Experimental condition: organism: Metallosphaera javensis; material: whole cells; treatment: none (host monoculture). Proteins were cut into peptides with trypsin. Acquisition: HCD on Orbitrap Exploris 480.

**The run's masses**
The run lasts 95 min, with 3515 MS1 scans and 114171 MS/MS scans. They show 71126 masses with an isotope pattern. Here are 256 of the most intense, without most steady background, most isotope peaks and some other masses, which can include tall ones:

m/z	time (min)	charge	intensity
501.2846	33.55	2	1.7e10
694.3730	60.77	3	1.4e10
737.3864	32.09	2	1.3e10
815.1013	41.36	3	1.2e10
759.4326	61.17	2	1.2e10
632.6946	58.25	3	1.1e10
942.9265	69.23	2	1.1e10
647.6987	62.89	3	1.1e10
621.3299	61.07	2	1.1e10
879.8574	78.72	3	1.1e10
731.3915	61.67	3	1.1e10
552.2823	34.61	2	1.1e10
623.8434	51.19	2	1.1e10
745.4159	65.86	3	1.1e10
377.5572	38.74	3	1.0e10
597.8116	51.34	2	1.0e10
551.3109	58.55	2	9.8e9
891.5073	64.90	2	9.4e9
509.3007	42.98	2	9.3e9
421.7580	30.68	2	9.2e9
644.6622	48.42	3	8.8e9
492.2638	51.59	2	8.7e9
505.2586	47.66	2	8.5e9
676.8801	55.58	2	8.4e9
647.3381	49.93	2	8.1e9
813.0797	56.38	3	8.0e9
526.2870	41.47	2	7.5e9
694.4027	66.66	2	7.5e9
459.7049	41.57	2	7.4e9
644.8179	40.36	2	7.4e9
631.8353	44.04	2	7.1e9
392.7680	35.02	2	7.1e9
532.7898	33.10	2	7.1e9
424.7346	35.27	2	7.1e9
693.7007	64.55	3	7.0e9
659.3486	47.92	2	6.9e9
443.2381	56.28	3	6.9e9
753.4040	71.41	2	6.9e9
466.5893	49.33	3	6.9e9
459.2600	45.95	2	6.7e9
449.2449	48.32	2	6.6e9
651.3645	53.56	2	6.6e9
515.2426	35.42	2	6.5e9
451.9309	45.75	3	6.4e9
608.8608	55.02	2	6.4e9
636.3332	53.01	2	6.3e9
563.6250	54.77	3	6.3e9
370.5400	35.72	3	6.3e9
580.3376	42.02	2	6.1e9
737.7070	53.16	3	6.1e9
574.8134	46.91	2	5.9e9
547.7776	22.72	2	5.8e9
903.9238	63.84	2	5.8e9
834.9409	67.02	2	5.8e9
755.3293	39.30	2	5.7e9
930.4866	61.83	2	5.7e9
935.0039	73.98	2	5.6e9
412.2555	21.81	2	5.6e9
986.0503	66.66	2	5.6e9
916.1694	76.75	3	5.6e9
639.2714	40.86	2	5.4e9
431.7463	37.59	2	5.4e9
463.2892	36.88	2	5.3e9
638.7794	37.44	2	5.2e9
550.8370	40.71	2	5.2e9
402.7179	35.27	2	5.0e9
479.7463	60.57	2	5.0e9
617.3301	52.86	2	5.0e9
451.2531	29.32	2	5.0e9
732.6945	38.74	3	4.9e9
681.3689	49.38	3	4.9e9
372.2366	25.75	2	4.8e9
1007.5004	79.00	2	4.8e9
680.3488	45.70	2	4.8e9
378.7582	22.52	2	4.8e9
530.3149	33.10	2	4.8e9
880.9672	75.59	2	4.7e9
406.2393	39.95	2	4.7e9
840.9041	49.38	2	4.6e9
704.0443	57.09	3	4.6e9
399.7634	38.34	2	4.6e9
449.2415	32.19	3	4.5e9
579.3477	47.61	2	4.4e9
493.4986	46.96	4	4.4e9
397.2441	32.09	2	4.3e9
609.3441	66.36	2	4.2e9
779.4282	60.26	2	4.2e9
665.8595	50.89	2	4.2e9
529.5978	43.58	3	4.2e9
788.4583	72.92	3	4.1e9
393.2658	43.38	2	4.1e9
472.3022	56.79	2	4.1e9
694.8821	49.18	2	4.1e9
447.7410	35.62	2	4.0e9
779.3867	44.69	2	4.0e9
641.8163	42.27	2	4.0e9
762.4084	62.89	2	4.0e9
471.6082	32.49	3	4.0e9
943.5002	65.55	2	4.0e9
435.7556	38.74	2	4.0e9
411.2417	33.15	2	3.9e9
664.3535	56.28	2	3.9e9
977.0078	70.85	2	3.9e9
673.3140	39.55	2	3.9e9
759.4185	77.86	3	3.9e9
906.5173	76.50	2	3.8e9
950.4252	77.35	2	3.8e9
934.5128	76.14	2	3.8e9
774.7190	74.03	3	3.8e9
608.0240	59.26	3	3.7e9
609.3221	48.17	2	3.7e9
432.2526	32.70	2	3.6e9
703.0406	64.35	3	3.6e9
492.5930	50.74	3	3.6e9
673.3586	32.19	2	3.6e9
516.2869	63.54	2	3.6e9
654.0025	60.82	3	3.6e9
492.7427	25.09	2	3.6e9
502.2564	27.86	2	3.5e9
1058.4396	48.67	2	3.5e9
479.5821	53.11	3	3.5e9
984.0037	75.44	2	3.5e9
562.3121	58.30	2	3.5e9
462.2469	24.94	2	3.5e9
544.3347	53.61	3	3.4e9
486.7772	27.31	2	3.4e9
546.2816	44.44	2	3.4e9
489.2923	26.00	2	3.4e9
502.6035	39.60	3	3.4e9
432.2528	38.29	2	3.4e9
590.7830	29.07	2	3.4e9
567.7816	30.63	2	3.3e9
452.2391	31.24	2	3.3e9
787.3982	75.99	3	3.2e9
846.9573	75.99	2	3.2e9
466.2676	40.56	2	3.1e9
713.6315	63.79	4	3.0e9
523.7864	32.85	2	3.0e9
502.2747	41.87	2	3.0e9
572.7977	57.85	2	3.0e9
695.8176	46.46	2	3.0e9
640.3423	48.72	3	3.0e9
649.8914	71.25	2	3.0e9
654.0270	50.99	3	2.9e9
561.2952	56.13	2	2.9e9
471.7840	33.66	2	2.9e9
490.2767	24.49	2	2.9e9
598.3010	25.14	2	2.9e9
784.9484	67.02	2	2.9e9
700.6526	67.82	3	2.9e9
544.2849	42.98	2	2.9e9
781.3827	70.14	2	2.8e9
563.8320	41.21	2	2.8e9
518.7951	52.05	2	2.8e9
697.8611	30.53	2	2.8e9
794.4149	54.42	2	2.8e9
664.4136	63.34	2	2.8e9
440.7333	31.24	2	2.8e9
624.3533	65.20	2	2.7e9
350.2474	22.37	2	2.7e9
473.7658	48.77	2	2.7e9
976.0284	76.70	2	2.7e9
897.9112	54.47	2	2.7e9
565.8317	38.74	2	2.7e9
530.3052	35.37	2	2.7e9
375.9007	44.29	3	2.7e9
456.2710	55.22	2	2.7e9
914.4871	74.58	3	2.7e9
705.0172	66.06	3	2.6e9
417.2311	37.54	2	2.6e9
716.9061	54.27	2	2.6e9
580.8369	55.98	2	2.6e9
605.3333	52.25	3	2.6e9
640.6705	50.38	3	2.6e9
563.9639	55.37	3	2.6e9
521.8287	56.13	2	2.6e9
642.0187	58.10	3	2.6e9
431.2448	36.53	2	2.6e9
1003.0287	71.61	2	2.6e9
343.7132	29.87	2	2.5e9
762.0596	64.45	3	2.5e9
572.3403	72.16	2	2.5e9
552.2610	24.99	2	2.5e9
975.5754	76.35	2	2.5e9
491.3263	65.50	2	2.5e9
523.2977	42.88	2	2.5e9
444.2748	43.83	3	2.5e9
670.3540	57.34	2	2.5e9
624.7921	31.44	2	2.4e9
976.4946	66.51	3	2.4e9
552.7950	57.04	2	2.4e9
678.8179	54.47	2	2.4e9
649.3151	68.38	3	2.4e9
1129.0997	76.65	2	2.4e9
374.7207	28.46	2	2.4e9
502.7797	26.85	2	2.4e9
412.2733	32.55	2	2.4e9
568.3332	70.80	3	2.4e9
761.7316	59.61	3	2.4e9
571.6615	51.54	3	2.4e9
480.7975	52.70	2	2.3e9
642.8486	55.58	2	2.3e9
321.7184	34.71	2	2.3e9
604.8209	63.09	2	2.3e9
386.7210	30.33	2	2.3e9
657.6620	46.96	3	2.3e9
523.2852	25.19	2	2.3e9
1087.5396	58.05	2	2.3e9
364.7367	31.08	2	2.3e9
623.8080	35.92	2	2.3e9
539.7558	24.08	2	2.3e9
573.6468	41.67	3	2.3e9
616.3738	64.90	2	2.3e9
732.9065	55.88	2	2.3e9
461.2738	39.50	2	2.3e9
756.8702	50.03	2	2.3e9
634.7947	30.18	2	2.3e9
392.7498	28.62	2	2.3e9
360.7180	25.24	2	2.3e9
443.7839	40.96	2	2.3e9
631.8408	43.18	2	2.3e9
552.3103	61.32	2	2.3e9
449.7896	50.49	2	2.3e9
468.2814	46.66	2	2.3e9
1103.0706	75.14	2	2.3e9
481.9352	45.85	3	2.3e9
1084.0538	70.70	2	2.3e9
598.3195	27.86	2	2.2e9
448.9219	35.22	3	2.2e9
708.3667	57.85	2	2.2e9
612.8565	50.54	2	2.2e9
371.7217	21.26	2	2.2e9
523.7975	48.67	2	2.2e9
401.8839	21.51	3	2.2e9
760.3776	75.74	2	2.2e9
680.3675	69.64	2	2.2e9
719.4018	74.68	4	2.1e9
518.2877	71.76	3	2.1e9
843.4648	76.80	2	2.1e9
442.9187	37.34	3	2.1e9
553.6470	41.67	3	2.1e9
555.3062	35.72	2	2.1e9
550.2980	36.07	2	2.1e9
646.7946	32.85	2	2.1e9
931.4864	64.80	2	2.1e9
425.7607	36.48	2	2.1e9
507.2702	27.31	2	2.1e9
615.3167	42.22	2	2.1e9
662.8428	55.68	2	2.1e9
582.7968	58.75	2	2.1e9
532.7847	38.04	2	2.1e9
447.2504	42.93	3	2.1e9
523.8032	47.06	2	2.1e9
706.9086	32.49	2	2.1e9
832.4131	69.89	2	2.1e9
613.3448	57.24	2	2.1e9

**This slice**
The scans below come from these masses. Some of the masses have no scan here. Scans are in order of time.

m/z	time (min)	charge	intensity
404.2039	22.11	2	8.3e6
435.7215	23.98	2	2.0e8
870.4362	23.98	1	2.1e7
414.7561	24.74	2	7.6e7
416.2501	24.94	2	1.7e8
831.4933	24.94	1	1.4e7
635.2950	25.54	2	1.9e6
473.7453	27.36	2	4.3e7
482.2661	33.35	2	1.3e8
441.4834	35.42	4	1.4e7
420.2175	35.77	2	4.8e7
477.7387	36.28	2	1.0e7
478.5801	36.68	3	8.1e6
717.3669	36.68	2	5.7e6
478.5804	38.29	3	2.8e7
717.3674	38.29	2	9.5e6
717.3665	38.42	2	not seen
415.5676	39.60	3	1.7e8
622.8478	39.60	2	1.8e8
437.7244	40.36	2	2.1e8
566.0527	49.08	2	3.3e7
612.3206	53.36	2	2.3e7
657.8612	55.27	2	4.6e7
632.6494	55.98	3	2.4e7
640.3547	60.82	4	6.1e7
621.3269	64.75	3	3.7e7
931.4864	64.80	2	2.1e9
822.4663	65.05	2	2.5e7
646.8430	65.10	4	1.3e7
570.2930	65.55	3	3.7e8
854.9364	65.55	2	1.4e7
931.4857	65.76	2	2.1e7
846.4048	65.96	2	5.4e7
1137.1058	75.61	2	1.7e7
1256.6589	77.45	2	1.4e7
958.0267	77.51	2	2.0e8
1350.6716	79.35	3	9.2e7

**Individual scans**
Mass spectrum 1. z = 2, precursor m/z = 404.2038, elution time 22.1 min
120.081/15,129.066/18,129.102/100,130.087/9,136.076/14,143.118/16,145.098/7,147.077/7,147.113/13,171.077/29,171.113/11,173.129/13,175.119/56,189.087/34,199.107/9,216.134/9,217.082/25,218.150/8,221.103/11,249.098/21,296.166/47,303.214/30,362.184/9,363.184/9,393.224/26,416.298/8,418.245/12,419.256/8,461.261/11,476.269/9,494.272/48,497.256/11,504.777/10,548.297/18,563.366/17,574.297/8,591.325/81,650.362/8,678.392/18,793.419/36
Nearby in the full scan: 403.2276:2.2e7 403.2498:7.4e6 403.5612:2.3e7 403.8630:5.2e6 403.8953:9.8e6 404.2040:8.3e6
Labelled peaks: y1 (175.119), y3 (393.224), y4 (494.272), y5 (591.325), y5(2+) (296.166), b2 (217.082), y5-NH3 (574.297), a2 (189.087), internal PT-CO (171.113), internal PT (199.107), immonium F (120.081)
Putative peptide: TDPTFAR
Assignment confidence: 98%

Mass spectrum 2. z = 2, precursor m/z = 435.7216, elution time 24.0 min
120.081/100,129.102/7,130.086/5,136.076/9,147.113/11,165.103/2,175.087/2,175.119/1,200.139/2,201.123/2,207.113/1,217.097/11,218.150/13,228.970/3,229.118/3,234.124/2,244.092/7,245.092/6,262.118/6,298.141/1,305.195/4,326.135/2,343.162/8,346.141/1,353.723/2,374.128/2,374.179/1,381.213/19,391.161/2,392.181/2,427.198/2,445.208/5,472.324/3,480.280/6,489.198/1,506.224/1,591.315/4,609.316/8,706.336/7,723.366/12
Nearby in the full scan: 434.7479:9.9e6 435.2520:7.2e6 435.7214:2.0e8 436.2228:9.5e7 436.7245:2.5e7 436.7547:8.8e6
Labelled peaks: y1 (147.113), y2 (218.150), y3 (381.213), y4 (480.280), y6 (723.366), b2 (262.118), b3 (391.161), y1-H2O (129.102), y1-NH3 (130.086), y2-H2O (200.139), y2-NH3 (201.123), y5-H2O (591.315), y6-NH3 (706.336), b2-NH3 (245.092), a2 (234.124), internal EV (229.118), internal NE (244.092), internal NEV (343.162), internal EVY (392.181), internal NEVY (506.224), immonium F (120.081), immonium Y (136.076)
Putative peptide: FNEVYAK
Assignment confidence: 99%

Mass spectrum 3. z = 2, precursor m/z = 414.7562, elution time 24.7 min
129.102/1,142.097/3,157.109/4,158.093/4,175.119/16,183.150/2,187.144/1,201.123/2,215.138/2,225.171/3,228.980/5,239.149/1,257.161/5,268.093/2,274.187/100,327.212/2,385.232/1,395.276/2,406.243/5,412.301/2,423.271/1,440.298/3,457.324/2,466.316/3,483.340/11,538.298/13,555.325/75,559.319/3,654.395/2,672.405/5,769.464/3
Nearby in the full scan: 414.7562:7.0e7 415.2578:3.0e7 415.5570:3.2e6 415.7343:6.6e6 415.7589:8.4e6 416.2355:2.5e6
Labelled peaks: y1 (175.119), y2 (274.187), y5 (559.319), y6 (672.405), b3 (327.212), b4 (440.298), b5 (555.325), b6 (654.395), y1-H2O (157.109), y1-NH3 (158.093), y2-NH3 (257.161), b4-NH3 (423.271), b5-NH3 (538.298), a4 (412.301), precursor-NH3(2+) (406.243)
Putative peptide: RLGIDVR
Assignment confidence: 99%

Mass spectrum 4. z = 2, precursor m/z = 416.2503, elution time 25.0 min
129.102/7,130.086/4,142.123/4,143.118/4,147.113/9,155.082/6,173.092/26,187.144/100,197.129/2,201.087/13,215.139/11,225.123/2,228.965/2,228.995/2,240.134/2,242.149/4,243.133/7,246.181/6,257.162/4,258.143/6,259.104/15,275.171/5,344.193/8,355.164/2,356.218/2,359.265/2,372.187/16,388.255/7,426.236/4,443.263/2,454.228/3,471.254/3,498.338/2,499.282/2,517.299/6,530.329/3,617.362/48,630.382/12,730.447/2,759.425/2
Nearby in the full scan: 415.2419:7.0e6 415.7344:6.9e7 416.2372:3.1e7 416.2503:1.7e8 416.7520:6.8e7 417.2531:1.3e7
Labelled peaks: y1 (147.113), y2 (246.181), y3 (359.265), y5 (530.329), y6 (617.362), y7 (730.447), b2 (215.139), y1-H2O (129.102), y1-NH3 (130.086), b2-H2O (197.129), a2 (187.144), internal ISG-H2O (240.134), internal ISG (258.143), internal SGN (259.104), internal ISGN (372.187)
Putative peptide: TISGNLVK
Assignment confidence: 90%

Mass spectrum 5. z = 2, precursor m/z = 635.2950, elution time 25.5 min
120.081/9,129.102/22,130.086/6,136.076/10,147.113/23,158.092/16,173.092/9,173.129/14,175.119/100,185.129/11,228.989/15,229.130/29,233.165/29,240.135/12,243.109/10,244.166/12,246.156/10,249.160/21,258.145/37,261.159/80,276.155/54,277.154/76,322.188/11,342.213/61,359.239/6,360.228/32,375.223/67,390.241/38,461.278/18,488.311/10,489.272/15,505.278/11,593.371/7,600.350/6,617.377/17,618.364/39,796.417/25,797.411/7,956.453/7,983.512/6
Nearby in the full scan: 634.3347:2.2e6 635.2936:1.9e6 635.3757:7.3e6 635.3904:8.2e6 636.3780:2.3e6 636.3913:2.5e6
Labelled peaks: y1 (175.119), y7 (796.417), y8 (956.453), b3 (243.109), y1-NH3 (158.092)
Putative peptide: GNAAC[+57.0215]PGC[+57.0215]PIPR
Assignment confidence: 50%

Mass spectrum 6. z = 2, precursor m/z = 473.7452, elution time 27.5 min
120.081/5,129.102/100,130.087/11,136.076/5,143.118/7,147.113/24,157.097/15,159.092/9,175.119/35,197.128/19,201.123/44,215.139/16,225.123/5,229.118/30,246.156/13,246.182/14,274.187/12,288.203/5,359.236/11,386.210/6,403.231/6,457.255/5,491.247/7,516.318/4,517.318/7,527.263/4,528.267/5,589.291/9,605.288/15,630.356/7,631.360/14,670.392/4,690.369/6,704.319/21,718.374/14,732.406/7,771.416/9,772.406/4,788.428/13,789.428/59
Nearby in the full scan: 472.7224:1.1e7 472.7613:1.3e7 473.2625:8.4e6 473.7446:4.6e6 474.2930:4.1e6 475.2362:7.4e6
Labelled peaks: y1 (147.113), y5 (491.247), y6 (605.288), y7 (718.374), b2 (229.118), y1-H2O (129.102), y1-NH3 (130.087), a2 (201.123)
Putative peptide: DLINTGGEK
Assignment confidence: 90%

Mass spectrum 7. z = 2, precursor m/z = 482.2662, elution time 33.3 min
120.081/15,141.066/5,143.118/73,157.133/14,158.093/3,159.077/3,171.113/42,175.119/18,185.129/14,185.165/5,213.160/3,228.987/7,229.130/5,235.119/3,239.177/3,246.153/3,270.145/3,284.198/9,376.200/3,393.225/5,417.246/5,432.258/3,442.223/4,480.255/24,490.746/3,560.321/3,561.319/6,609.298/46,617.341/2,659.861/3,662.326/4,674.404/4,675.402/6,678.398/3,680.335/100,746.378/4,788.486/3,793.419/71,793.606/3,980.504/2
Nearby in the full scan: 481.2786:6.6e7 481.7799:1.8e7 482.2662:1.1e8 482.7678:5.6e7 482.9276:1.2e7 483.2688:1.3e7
Labelled peaks: y1 (175.119), y2 (246.153), y3 (393.225), y4 (480.255), y5 (609.298), y6 (680.335), y7 (793.419), b2 (171.113), b3 (284.198), y1-NH3 (158.093), y2-NH3 (229.130), y3-NH3 (376.200), y6-H2O (662.326), a2 (143.118), internal IA-CO (157.133), internal IA (185.129), internal VI-CO (185.165), internal VI (213.160), immonium F (120.081)
Putative peptide: AVIAESFAR
Assignment confidence: 99%

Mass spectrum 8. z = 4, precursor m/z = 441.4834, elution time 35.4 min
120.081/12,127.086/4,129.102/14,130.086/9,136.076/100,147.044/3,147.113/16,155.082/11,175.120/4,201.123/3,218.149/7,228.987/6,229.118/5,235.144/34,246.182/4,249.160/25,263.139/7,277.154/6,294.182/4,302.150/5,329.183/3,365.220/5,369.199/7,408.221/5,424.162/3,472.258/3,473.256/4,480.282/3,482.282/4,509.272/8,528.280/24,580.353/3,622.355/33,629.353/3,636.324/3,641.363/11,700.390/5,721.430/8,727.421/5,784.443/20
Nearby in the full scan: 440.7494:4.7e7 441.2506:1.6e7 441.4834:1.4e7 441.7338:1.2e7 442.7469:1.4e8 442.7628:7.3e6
Labelled peaks: y1 (175.120), y3 (369.199), y4 (482.282), y5 (629.353), y6 (700.390), b2 (277.154), a2 (249.160), immonium F (120.081), immonium Y (136.076)
Putative peptide: YLDLHAGHGVAFLGHR
Assignment confidence: 90%

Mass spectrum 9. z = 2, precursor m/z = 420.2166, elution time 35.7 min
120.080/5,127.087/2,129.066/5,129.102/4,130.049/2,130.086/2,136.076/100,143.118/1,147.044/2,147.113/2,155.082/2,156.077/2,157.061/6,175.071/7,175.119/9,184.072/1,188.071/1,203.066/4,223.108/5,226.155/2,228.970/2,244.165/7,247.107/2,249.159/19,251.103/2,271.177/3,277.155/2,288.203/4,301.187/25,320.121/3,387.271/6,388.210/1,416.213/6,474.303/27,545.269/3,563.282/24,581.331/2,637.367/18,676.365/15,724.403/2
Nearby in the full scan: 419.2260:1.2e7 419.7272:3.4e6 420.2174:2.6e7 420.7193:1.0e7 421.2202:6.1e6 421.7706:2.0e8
Labelled peaks: y1 (147.113), y2 (244.165), y3 (301.187), y4 (416.213), y5 (563.282), y6 (676.365), b2 (277.155), y1-H2O (129.102), y1-NH3 (130.086), y2-H2O (226.155), y5-H2O (545.269), a2 (249.159), internal GP-CO (127.087), internal GP (155.082), internal FDG (320.121), immonium F (120.080), immonium Y (136.076)
Putative peptide: YLFDGPK
Assignment confidence: 98%

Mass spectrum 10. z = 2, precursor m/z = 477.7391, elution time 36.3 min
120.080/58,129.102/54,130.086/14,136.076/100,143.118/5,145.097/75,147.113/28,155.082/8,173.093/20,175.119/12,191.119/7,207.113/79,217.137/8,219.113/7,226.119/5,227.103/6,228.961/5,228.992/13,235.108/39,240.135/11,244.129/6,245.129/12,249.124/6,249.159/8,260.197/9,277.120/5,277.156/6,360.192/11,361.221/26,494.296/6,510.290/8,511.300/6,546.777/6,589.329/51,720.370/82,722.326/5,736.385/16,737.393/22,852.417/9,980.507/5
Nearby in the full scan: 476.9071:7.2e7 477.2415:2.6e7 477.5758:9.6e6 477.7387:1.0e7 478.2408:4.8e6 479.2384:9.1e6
Labelled peaks: none made
Putative peptide: unknown

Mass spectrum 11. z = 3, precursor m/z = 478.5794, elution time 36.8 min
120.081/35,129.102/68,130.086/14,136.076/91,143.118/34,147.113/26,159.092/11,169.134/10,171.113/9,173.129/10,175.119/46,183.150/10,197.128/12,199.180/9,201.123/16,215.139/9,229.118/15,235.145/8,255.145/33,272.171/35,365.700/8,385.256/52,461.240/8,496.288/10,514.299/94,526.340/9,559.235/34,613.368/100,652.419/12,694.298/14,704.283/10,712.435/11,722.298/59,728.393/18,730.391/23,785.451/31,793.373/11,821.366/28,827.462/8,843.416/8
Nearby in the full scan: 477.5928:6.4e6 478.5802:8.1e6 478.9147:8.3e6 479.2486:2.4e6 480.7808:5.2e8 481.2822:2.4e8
Labelled peaks: y1 (175.119), y2 (272.171), y3 (385.256), y4 (514.299), y5 (613.368), y6 (712.435), b5 (559.235), b6 (722.298), b7 (821.366), y2-NH3 (255.145), y4-H2O (496.288), b6-H2O (704.283), a7 (793.373), internal VE-CO (201.123), internal VE (229.118), immonium Y (136.076)
Putative peptide: KEN[+0.9840]GEYVVEIPR
Assignment confidence: 95%

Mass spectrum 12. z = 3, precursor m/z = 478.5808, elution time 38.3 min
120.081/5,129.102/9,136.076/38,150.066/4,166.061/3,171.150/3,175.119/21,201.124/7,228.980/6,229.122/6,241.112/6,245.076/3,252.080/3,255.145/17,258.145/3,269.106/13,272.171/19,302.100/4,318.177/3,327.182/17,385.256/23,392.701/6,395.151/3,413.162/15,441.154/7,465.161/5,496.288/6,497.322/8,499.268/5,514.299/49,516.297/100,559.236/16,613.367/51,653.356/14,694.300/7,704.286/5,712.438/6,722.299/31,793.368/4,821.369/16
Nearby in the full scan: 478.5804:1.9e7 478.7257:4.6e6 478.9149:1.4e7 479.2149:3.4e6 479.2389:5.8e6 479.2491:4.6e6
Same precursor as scan 11. The peaks in common include scan 11's b6, b7, y1, y2, y3, y4, y5 and y6.
Labelled peaks: y1 (175.119), y2 (272.171), y3 (385.256), y4 (514.299), y5 (613.367), y6 (712.438), b2 (258.145), b5 (559.236), b6 (722.299), b7 (821.369), y2-NH3 (255.145), y4-H2O (496.288), b6-H2O (704.286), a6 (694.300), a7 (793.368), internal EN[+0.9840] (245.076), internal EN[+0.9840]G (302.100), internal N[+0.9840]GEY (465.161), immonium Y (136.076)
Putative peptide: KEN[+0.9840]GEYVVEIPR
Assignment confidence: 95%

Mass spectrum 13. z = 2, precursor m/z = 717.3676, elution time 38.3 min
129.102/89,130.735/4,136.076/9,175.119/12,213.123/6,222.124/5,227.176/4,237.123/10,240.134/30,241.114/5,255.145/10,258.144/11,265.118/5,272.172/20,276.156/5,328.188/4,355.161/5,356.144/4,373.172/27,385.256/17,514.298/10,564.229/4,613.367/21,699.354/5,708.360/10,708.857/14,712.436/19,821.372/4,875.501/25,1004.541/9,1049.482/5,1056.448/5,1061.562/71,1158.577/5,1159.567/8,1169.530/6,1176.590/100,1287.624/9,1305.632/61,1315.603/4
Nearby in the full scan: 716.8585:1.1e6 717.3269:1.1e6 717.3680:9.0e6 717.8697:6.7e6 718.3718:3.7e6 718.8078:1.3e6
The same neutral mass as scan 12, in a different charge state and at about the same time. The peaks in common include that scan's b2, b7, y1, y2, y3, y4, y5 and y6.
Labelled peaks: y1 (175.119), y2 (272.172), y3 (385.256), y4 (514.298), y5 (613.367), y6 (712.436), y7 (875.501), y8 (1004.541), y9 (1061.562), y10 (1176.590), y11 (1305.632), b2 (258.144), b3 (373.172), b7 (821.372), b9 (1049.482), y2-NH3 (255.145), y10-H2O (1158.577), y10-NH3 (1159.567), y11-H2O (1287.624), b2-H2O (240.134), b3-H2O (355.161), b3-NH3 (356.144), precursor-H2O(2+) (708.360), precursor-NH3(2+) (708.857), internal VVE (328.188), immonium Y (136.076)
Putative peptide: KEN[+0.9840]GEYVVEIPR
Assignment confidence: 99%

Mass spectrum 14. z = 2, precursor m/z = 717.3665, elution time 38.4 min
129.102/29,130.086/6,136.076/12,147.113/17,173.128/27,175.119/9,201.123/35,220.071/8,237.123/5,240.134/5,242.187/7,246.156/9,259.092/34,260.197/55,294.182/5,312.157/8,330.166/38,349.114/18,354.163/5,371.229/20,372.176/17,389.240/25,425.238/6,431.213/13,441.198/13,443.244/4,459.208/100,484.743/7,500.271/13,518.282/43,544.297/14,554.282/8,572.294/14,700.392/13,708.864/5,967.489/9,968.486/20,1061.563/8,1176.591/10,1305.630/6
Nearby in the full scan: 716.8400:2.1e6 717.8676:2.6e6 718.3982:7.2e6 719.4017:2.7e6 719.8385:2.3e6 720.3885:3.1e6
Same precursor as scan 13 and at about the same time. The peaks in common include scan 13's y1, y9, y10 and y11.
Labelled peaks: y1 (175.119), y9 (1061.563), y10 (1176.591), y11 (1305.630), b2-H2O (240.134), precursor-NH3(2+) (708.864), immonium Y (136.076)
Putative peptide: KEN[+0.9840]GEYVVEIPR
Assignment confidence: 85%

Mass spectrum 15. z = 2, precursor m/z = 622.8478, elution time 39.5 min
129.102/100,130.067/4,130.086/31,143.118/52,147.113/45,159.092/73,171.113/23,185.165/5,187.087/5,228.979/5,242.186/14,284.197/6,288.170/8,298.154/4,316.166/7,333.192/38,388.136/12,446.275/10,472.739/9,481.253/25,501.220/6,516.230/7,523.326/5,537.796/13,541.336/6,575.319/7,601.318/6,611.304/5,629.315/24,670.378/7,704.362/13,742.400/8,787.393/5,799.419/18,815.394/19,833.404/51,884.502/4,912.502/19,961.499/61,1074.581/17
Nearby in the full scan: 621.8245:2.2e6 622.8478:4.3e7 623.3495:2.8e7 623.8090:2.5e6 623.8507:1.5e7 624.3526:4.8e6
Labelled peaks: y1 (147.113), y2 (333.192), y3 (446.275), y4 (575.319), y5 (704.362), y6 (833.404), y7 (961.499), y7(2+) (481.253), y8 (1074.581), y8(2+) (537.796), b2 (171.113), b3 (284.197), b5 (541.336), b6 (670.378), b7 (799.419), b8 (912.502), y1-H2O (129.102), y1-NH3 (130.086), y2-NH3 (316.166), y6-H2O (815.394), y7-NH3(2+) (472.739), b5-H2O (523.326), a2 (143.118), internal IK (242.186), internal EEE (388.136), internal EEEL (501.220), internal KEEE (516.230), immonium W (159.092)
Putative peptide: GLIKEEELWK
Assignment confidence: 99%

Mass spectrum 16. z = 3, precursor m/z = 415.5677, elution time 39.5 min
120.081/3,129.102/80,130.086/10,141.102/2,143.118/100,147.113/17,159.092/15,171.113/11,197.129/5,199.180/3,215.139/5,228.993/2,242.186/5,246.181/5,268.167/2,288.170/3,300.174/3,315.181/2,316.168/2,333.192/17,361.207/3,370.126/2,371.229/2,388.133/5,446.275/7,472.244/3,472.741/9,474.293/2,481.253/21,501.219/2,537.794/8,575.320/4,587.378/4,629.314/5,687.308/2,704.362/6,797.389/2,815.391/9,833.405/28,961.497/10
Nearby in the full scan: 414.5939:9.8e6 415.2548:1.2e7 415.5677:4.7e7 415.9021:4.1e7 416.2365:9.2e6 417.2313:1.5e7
Same neutral mass as scan 15, in a different charge state and at about the same time. Recurring here: scan 15's y2, y3, y4, y5, y6, y7, y7(2+) and y8(2+).
Labelled peaks: y1 (147.113), y2 (333.192), y3 (446.275), y4 (575.320), y5 (704.362), y6 (833.405), y7 (961.497), y7(2+) (481.253), y8(2+) (537.794), b2 (171.113), y1-H2O (129.102), y1-NH3 (130.086), y2-H2O (315.181), y2-NH3 (316.168), y6-H2O (815.391), y7-H2O(2+) (472.244), y7-NH3(2+) (472.741), a2 (143.118), internal IK (242.186), internal EEE-H2O (370.126), internal IKE (371.229), internal EEE (388.133), internal EEEL (501.219), immonium W (159.092)
Putative peptide: GLIKEEELWK
Assignment confidence: 99%

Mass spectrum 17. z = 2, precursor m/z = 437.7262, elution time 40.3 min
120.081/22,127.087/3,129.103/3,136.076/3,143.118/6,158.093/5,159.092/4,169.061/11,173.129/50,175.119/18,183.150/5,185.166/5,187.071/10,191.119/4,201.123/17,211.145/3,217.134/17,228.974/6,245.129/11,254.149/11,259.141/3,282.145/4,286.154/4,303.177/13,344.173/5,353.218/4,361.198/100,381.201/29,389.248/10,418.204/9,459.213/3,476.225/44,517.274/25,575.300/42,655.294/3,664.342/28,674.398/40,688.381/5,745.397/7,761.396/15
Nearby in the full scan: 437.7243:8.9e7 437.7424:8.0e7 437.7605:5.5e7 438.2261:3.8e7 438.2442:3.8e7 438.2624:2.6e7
Labelled peaks: y1 (175.119), y2 (361.198), y3 (476.225), y4 (575.300), y5 (688.381), y6 (745.397), b2 (187.071), y1-NH3 (158.093), y2-NH3 (344.173), b2-H2O (169.061), b3-H2O (282.145), immonium W (159.092)
Putative peptide: EGIVDWR
Assignment confidence: 99%

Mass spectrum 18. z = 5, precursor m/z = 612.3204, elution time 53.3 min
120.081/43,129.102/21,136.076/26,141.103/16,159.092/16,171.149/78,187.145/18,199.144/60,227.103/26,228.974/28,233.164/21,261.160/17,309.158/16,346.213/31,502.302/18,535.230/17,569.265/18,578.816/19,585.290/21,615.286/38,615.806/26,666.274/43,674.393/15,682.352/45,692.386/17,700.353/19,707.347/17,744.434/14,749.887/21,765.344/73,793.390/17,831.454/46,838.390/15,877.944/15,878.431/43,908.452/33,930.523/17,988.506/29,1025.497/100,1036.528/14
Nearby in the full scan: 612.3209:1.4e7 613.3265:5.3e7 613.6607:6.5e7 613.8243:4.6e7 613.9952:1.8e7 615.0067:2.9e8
Labelled peaks: y4 (502.302), y12(2+) (700.353), y13(2+) (749.887), b8 (988.506)
Putative peptide: IMHEHNIIPAGTMIVGLPEEKEDDVIR with an M+1 precursor
Assignment confidence: 45%

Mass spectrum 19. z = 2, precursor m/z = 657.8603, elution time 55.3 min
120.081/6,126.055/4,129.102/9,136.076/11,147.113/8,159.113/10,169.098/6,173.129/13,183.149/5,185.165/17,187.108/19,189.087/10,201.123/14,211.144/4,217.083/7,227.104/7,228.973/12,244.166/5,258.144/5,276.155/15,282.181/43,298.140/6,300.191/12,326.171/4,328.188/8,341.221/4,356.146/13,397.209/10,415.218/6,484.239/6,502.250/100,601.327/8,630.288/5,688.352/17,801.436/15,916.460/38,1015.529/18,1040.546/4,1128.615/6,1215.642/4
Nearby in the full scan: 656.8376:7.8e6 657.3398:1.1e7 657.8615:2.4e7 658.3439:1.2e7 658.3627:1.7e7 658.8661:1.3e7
Labelled peaks: none made
Putative peptide: no peptide assigned

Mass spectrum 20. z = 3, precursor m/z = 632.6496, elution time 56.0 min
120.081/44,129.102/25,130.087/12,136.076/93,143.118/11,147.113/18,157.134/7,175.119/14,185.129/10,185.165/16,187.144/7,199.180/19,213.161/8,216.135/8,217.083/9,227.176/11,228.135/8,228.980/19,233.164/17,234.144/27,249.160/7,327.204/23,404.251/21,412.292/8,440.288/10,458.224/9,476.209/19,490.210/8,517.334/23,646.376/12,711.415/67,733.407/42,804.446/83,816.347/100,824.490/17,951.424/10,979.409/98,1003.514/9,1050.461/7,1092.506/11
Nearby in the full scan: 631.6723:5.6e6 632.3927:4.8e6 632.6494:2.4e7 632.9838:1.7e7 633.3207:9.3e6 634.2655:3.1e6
Labelled peaks: y1 (147.113), y2 (234.144), y4 (404.251), y5 (517.334), y6 (646.376), y7 (733.407), y8 (804.446), b8 (816.347), b9 (979.409), b9(2+) (490.210), b10 (1092.506), y1-H2O (129.102), y1-NH3 (130.087), y2-H2O (216.135), internal IA-CO (157.134), internal IA (185.129), internal SE (217.083), immonium Y (136.076)
Putative peptide: GSEGRDVDYIASELGISK
Assignment confidence: 99%

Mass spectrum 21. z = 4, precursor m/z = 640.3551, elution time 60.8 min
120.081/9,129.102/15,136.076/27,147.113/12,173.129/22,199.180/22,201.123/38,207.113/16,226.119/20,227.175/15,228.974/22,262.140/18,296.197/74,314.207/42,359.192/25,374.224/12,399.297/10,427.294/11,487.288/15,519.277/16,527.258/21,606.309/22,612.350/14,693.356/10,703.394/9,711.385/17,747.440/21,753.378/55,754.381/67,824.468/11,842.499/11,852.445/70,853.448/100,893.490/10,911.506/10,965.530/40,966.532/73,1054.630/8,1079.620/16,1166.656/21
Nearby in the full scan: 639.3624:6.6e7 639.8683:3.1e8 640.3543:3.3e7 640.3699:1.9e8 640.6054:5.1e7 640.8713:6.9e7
Labelled peaks: y1 (147.113), y7 (842.499), b4 (527.258), b6 (711.385), b7 (824.468), b8 (911.506), y1-H2O (129.102), y13-NH3(2+) (703.394), b8-H2O (893.490), immonium F (120.081)
Putative peptide: EFLHLAISPQQGGPQLELVKPEK
Assignment confidence: 90%

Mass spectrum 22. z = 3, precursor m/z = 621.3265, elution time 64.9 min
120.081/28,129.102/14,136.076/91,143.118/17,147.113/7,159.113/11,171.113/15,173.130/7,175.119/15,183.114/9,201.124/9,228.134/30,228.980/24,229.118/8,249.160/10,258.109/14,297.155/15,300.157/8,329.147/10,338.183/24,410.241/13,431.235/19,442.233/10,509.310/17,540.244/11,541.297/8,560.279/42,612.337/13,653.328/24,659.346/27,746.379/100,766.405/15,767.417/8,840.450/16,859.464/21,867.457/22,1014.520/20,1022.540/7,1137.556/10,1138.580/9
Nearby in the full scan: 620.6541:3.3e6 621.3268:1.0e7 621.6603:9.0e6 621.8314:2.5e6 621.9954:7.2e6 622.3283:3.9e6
Labelled peaks: y1 (175.119), y3 (431.235), y4 (560.279), y5 (659.346), y6 (746.379), y7 (859.464), y9 (1137.556), b2 (171.113), b3 (228.134), b6 (541.297), b7 (612.337), b9 (840.450), a2 (143.118), internal LS-CO (173.130), internal LS-H2O (183.114), internal LS (201.124), internal LD (229.118), internal EQ (258.109), internal ALD (300.157), internal AGEA (329.147), immonium Y (136.076)
Putative peptide: VAGEALALDYLSVEQQR
Assignment confidence: 99%

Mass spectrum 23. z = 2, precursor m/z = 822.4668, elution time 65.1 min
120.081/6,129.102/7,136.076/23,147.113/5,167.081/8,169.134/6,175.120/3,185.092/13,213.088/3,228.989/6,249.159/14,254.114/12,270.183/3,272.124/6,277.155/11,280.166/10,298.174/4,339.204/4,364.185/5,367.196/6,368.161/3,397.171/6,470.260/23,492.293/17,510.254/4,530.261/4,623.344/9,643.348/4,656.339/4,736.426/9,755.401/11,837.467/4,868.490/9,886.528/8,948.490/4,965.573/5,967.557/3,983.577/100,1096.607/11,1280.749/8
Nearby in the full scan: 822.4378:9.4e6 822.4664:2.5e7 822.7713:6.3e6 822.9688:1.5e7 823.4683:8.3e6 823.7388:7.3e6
Labelled peaks: y1 (147.113), y8 (886.528), y9 (983.577), y9(2+) (492.293), y12 (1280.749), b2 (277.155), b3 (364.185), y1-H2O (129.102), y9-H2O (965.573), b5-H2O (530.261), b6-H2O (643.348), a2 (249.159), internal SP-H2O (167.081), internal SP (185.092), internal SPS-H2O (254.114), internal SPS (272.124), internal PSI-H2O (280.166), internal PSI (298.174), internal PPSD (397.171), internal PPSDL (510.254), internal PPSDLL (623.344), immonium Y (136.076)
Putative peptide: LYSPSIPPSDLLLTK
Assignment confidence: 90%
Probably mixed in: REEIAGVIVEPVMGNMGVIPPEK (3+), giving y4 (470.260), b6 (656.339), b7 (755.401), b8 (868.490), b9 (967.557), b10 (1096.607)

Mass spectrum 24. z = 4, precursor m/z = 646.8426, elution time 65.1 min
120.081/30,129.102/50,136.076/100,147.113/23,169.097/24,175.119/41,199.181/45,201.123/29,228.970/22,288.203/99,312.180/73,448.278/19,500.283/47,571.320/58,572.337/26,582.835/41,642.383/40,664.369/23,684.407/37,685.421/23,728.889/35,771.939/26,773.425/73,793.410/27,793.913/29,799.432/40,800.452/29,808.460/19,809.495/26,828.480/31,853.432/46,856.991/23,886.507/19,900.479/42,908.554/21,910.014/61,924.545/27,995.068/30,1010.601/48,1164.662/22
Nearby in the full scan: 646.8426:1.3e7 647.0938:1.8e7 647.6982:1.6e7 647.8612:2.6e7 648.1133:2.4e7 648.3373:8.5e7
Labelled peaks: y1 (175.119), y2 (288.203), y4 (500.283), y5 (571.320), y6 (684.407), y7 (799.432), y8 (900.479), b10 (1164.662), b10(2+) (582.835), b11(2+) (664.369), b12(2+) (728.889), b13(2+) (793.410), internal AP (169.097), internal VT (201.123), immonium Y (136.076), b13(2+) M+1 (793.913)
Putative peptide: KELLHTITLDYEEVTDIAPDIR
Assignment confidence: 99%

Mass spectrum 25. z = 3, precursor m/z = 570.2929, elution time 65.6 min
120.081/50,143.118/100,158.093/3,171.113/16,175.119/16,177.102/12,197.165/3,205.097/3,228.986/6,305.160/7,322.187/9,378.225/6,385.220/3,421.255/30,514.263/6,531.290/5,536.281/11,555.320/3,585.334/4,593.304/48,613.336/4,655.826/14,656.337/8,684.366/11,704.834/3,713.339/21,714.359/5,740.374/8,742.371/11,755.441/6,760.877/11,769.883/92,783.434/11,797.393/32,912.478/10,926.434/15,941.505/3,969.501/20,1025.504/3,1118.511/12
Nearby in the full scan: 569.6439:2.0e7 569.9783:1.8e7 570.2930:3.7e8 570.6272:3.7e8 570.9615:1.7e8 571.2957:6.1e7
Labelled peaks: y1 (175.119), y2 (322.187), y3 (421.255), y4 (536.281), y5 (593.304), y6 (740.374), y7 (797.393), y8 (926.434), y9 (1025.504), y11(2+) (655.826), y12(2+) (713.339), y13(2+) (769.883), b2 (171.113), b5 (555.320), b6 (684.366), b7 (783.434), b8 (912.478), b9 (969.501), y1-NH3 (158.093), y2-NH3 (305.160), y12-NH3(2+) (704.834), y13-H2O(2+) (760.877), a2 (143.118), a7 (755.441), a9 (941.505), internal GF-CO (177.102), internal GF (205.097), internal LDR (385.220), internal LDRE (514.263), immonium F (120.081)
Putative peptide: GILDREVEGFGDVFR
Assignment confidence: 99%

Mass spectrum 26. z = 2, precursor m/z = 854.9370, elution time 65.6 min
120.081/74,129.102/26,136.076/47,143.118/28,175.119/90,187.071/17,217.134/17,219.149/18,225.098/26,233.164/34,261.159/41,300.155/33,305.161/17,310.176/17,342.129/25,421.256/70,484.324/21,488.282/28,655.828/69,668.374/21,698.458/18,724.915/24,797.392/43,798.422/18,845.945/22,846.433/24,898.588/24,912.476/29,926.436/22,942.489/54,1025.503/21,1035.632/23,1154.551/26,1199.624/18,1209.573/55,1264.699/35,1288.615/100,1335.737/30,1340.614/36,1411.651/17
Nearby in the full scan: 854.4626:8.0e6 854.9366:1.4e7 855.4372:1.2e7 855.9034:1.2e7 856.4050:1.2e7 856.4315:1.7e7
Same neutral mass as scan 25, at another charge and at about the same time. Recurring here: scan 25's b8, y1, y3, y7, y8, y9 and y11(2+).
Labelled peaks: y1 (175.119), y3 (421.256), y7 (797.392), y8 (926.436), y9 (1025.503), y10 (1154.551), y11(2+) (655.828), b8 (912.476), b12 (1288.615), y2-NH3 (305.161), a2 (143.118), immonium F (120.081)
Putative peptide: GILDREVEGFGDVFR
Assignment confidence: 99%
Probably mixed in: DALAMGADDAYLITDR (2+), giving b2 (187.071), b3 (300.155), y11 (1209.573), y12 (1340.614), y13 (1411.651)

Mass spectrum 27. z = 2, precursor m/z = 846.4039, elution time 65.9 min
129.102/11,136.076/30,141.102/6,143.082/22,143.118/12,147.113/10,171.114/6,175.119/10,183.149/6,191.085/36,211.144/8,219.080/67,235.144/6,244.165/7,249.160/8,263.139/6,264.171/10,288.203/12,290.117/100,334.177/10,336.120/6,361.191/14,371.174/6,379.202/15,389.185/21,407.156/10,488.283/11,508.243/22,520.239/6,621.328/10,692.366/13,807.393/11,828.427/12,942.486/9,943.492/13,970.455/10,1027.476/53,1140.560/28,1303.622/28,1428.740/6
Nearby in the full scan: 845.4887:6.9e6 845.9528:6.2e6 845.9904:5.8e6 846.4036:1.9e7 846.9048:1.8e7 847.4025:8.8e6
Labelled peaks: y3 (379.202), y4 (508.243), y5 (621.328), y6 (692.366), y7 (807.393), y8 (970.455), y9 (1027.476), y10 (1140.560), y11 (1303.622), b2 (219.080), b3 (290.117), b4 (389.185), y1-H2O (143.118), y2-CH4SO (244.165), y3-H2O (361.191), b4-H2O (371.174), a2 (191.085), internal AV (171.114), internal VY-CO (235.144), internal VY (263.139), internal AVY (334.177), internal GYD (336.120), internal GYDA (407.156), immonium Y (136.076)
Putative peptide: SMAVYLGYDAIEAM[+15.9949]K[+14.0157]
Assignment confidence: 50%
Next best: SMAVYLGYDAIE[+14.0157]AM[+15.9949]K 15%
Localization is not certain.

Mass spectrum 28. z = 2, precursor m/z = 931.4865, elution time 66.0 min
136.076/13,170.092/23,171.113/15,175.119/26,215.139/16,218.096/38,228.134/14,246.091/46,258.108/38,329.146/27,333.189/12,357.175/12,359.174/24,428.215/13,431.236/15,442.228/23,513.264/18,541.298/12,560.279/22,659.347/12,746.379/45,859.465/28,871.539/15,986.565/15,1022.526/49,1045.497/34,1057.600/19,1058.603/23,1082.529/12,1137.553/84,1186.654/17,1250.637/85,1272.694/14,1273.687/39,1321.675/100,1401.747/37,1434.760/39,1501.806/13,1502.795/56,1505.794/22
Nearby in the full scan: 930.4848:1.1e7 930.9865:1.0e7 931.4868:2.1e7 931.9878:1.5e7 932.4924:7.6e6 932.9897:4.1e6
Same neutral mass as scan 22, in a different charge state. Shared peaks include scan 22's b6, y1, y3, y4, y5, y6, y7 and y9.
Labelled peaks: y1 (175.119), y3 (431.236), y4 (560.279), y5 (659.347), y6 (746.379), y7 (859.465), y8 (1022.526), y9 (1137.553), y10 (1250.637), y11 (1321.675), y12 (1434.760), y13 (1505.794), b2 (171.113), b3 (228.134), b4 (357.175), b5 (428.215), b6 (541.298), internal EQ (258.108), internal AGEA (329.146), immonium Y (136.076)
Putative peptide: VAGEALALDYLSVEQQR
Assignment confidence: 99%

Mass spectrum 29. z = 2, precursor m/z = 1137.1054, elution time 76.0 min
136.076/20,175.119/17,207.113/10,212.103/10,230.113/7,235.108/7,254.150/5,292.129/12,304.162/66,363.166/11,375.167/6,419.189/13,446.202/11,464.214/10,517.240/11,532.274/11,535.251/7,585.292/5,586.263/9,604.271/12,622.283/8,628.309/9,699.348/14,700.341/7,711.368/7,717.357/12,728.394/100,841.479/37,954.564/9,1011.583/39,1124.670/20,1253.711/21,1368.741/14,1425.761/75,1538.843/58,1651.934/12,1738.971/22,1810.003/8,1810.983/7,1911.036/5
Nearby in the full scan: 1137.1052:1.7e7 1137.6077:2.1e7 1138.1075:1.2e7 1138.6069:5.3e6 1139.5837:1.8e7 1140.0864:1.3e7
Labelled peaks: y1 (175.119), y2 (304.162), y3 (419.189), y4 (532.274), y6 (728.394), y7 (841.479), y8 (954.564), y9 (1011.583), y10 (1124.670), y11 (1253.711), y12 (1368.741), y13 (1425.761), y14 (1538.843), y15 (1651.934), y16 (1738.971), y17 (1810.003), y18 (1911.036), b2 (235.108), b3 (363.166), b4 (464.214), b5 (535.251), b6 (622.283), y6-NH3 (711.368), b4-H2O (446.202), b5-H2O (517.240), b6-H2O (604.271), b7-H2O (717.357), a2 (207.113), internal QT-H2O (212.103), internal QT (230.113), internal YQ (292.129), immonium Y (136.076)
Putative peptide: AYQTASIIGDELGIIPVIDER
Assignment confidence: 99%

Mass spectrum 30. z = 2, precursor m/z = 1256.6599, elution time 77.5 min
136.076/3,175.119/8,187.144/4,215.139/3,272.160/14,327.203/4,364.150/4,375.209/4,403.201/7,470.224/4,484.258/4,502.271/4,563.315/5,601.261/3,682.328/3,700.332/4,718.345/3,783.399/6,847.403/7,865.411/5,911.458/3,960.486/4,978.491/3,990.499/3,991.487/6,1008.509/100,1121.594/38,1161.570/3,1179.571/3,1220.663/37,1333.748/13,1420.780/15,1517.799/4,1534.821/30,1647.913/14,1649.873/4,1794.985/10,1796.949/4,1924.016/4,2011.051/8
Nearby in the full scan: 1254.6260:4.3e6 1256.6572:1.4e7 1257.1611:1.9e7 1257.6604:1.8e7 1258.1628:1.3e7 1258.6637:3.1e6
Labelled peaks: y1 (175.119), y5 (563.315), y7 (783.399), y8 (911.458), y9 (1008.509), y10 (1121.594), y11 (1220.663), y12 (1333.748), y13 (1420.780), y14 (1534.821), y15 (1647.913), y16 (1794.985), y17 (1924.016), y18 (2011.051), b2 (215.139), b3 (272.160), b4 (403.201), b5 (502.271), b7 (718.345), b8 (865.411), b9 (978.491), b11 (1179.571), y9-H2O (990.499), y9-NH3 (991.487), y14-NH3 (1517.799), b5-H2O (484.258), b7-H2O (700.332), b8-H2O (847.403), b9-H2O (960.486), b11-H2O (1161.570), a2 (187.144), a4 (375.209), internal SEF (364.150), immonium Y (136.076)
Putative peptide: TLGMVSEFINSIVLPQGYSTSLR
Assignment confidence: 99%

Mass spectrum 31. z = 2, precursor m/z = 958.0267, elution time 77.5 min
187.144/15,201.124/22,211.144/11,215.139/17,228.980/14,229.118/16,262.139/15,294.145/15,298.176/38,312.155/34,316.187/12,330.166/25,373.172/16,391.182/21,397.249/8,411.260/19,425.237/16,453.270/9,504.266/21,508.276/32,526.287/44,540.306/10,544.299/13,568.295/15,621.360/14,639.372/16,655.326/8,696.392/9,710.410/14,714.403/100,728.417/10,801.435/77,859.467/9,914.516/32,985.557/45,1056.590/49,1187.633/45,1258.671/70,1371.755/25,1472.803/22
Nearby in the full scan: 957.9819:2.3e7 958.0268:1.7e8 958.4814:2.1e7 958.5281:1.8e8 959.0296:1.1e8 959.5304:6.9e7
Labelled peaks: y2 (262.139), y3 (391.182), y4 (504.266), y6 (714.403), y7 (801.435), y8 (914.516), y9 (985.557), y10 (1056.590), y11 (1187.633), y12 (1258.671), y13 (1371.755), y14 (1472.803), b2 (229.118), b3 (330.166), b5 (544.299), b7 (728.417), b8 (859.467), y3-H2O (373.172), y6-H2O (696.392), b3-H2O (312.155), b4-H2O (425.237), b5-H2O (526.287), b6-H2O (639.372), b7-H2O (710.410), a2 (201.124), internal TL-CO (187.144), internal PL (211.144), internal TL (215.139), internal ISP (298.176), internal TLT (316.187), internal ISPL (411.260), internal PLIE (453.270), internal PLIED (568.295)
Putative peptide: EVTLTIAMAAISPLIEDK
Assignment confidence: 99%

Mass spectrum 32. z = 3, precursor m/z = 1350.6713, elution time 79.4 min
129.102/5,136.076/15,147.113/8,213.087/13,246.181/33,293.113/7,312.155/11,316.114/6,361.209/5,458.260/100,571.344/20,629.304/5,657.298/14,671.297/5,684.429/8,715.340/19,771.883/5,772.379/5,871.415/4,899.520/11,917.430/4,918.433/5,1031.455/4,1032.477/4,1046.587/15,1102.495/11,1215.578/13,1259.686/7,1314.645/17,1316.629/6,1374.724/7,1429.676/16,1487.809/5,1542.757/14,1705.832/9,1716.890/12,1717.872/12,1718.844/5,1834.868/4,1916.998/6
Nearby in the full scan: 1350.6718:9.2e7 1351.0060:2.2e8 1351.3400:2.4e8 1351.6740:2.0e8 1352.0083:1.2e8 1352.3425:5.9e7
Labelled peaks: none made
Putative peptide: none found

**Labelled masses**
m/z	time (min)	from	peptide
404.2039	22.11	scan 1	TDPTFAR
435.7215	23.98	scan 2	FNEVYAK
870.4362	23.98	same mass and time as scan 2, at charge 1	FNEVYAK
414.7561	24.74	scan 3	RLGIDVR
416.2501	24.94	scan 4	TISGNLVK
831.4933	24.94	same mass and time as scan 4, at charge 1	TISGNLVK
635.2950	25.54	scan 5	GNAAC[+57.0215]PGC[+57.0215]PIPR (uncertain)
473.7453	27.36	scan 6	DLINTGGEK
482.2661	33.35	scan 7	AVIAESFAR
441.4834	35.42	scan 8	YLDLHAGHGVAFLGHR
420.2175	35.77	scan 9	YLFDGPK
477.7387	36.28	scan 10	no label
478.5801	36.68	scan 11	KEN[+0.9840]GEYVVEIPR
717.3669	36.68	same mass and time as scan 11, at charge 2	KEN[+0.9840]GEYVVEIPR
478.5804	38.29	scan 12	KEN[+0.9840]GEYVVEIPR
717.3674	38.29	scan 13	KEN[+0.9840]GEYVVEIPR
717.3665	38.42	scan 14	KEN[+0.9840]GEYVVEIPR
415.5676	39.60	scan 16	GLIKEEELWK
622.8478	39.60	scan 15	GLIKEEELWK
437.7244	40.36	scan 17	EGIVDWR
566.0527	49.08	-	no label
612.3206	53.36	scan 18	IMHEHNIIPAGTMIVGLPEEKEDDVIR with an M+1 precursor (only a guess)
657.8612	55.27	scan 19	no label
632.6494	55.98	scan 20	GSEGRDVDYIASELGISK
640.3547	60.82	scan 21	EFLHLAISPQQGGPQLELVKPEK
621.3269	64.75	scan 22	VAGEALALDYLSVEQQR
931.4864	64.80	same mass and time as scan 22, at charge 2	VAGEALALDYLSVEQQR
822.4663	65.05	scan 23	LYSPSIPPSDLLLTK
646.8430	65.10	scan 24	KELLHTITLDYEEVTDIAPDIR
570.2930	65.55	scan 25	GILDREVEGFGDVFR
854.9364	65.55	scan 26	GILDREVEGFGDVFR
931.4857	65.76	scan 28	VAGEALALDYLSVEQQR
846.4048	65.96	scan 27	SMAVYLGYDAIEAM[+15.9949]K[+14.0157] (uncertain)
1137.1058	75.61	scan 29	AYQTASIIGDELGIIPVIDER
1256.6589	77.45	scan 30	TLGMVSEFINSIVLPQGYSTSLR
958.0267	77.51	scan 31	EVTLTIAMAAISPLIEDK
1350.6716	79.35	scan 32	no label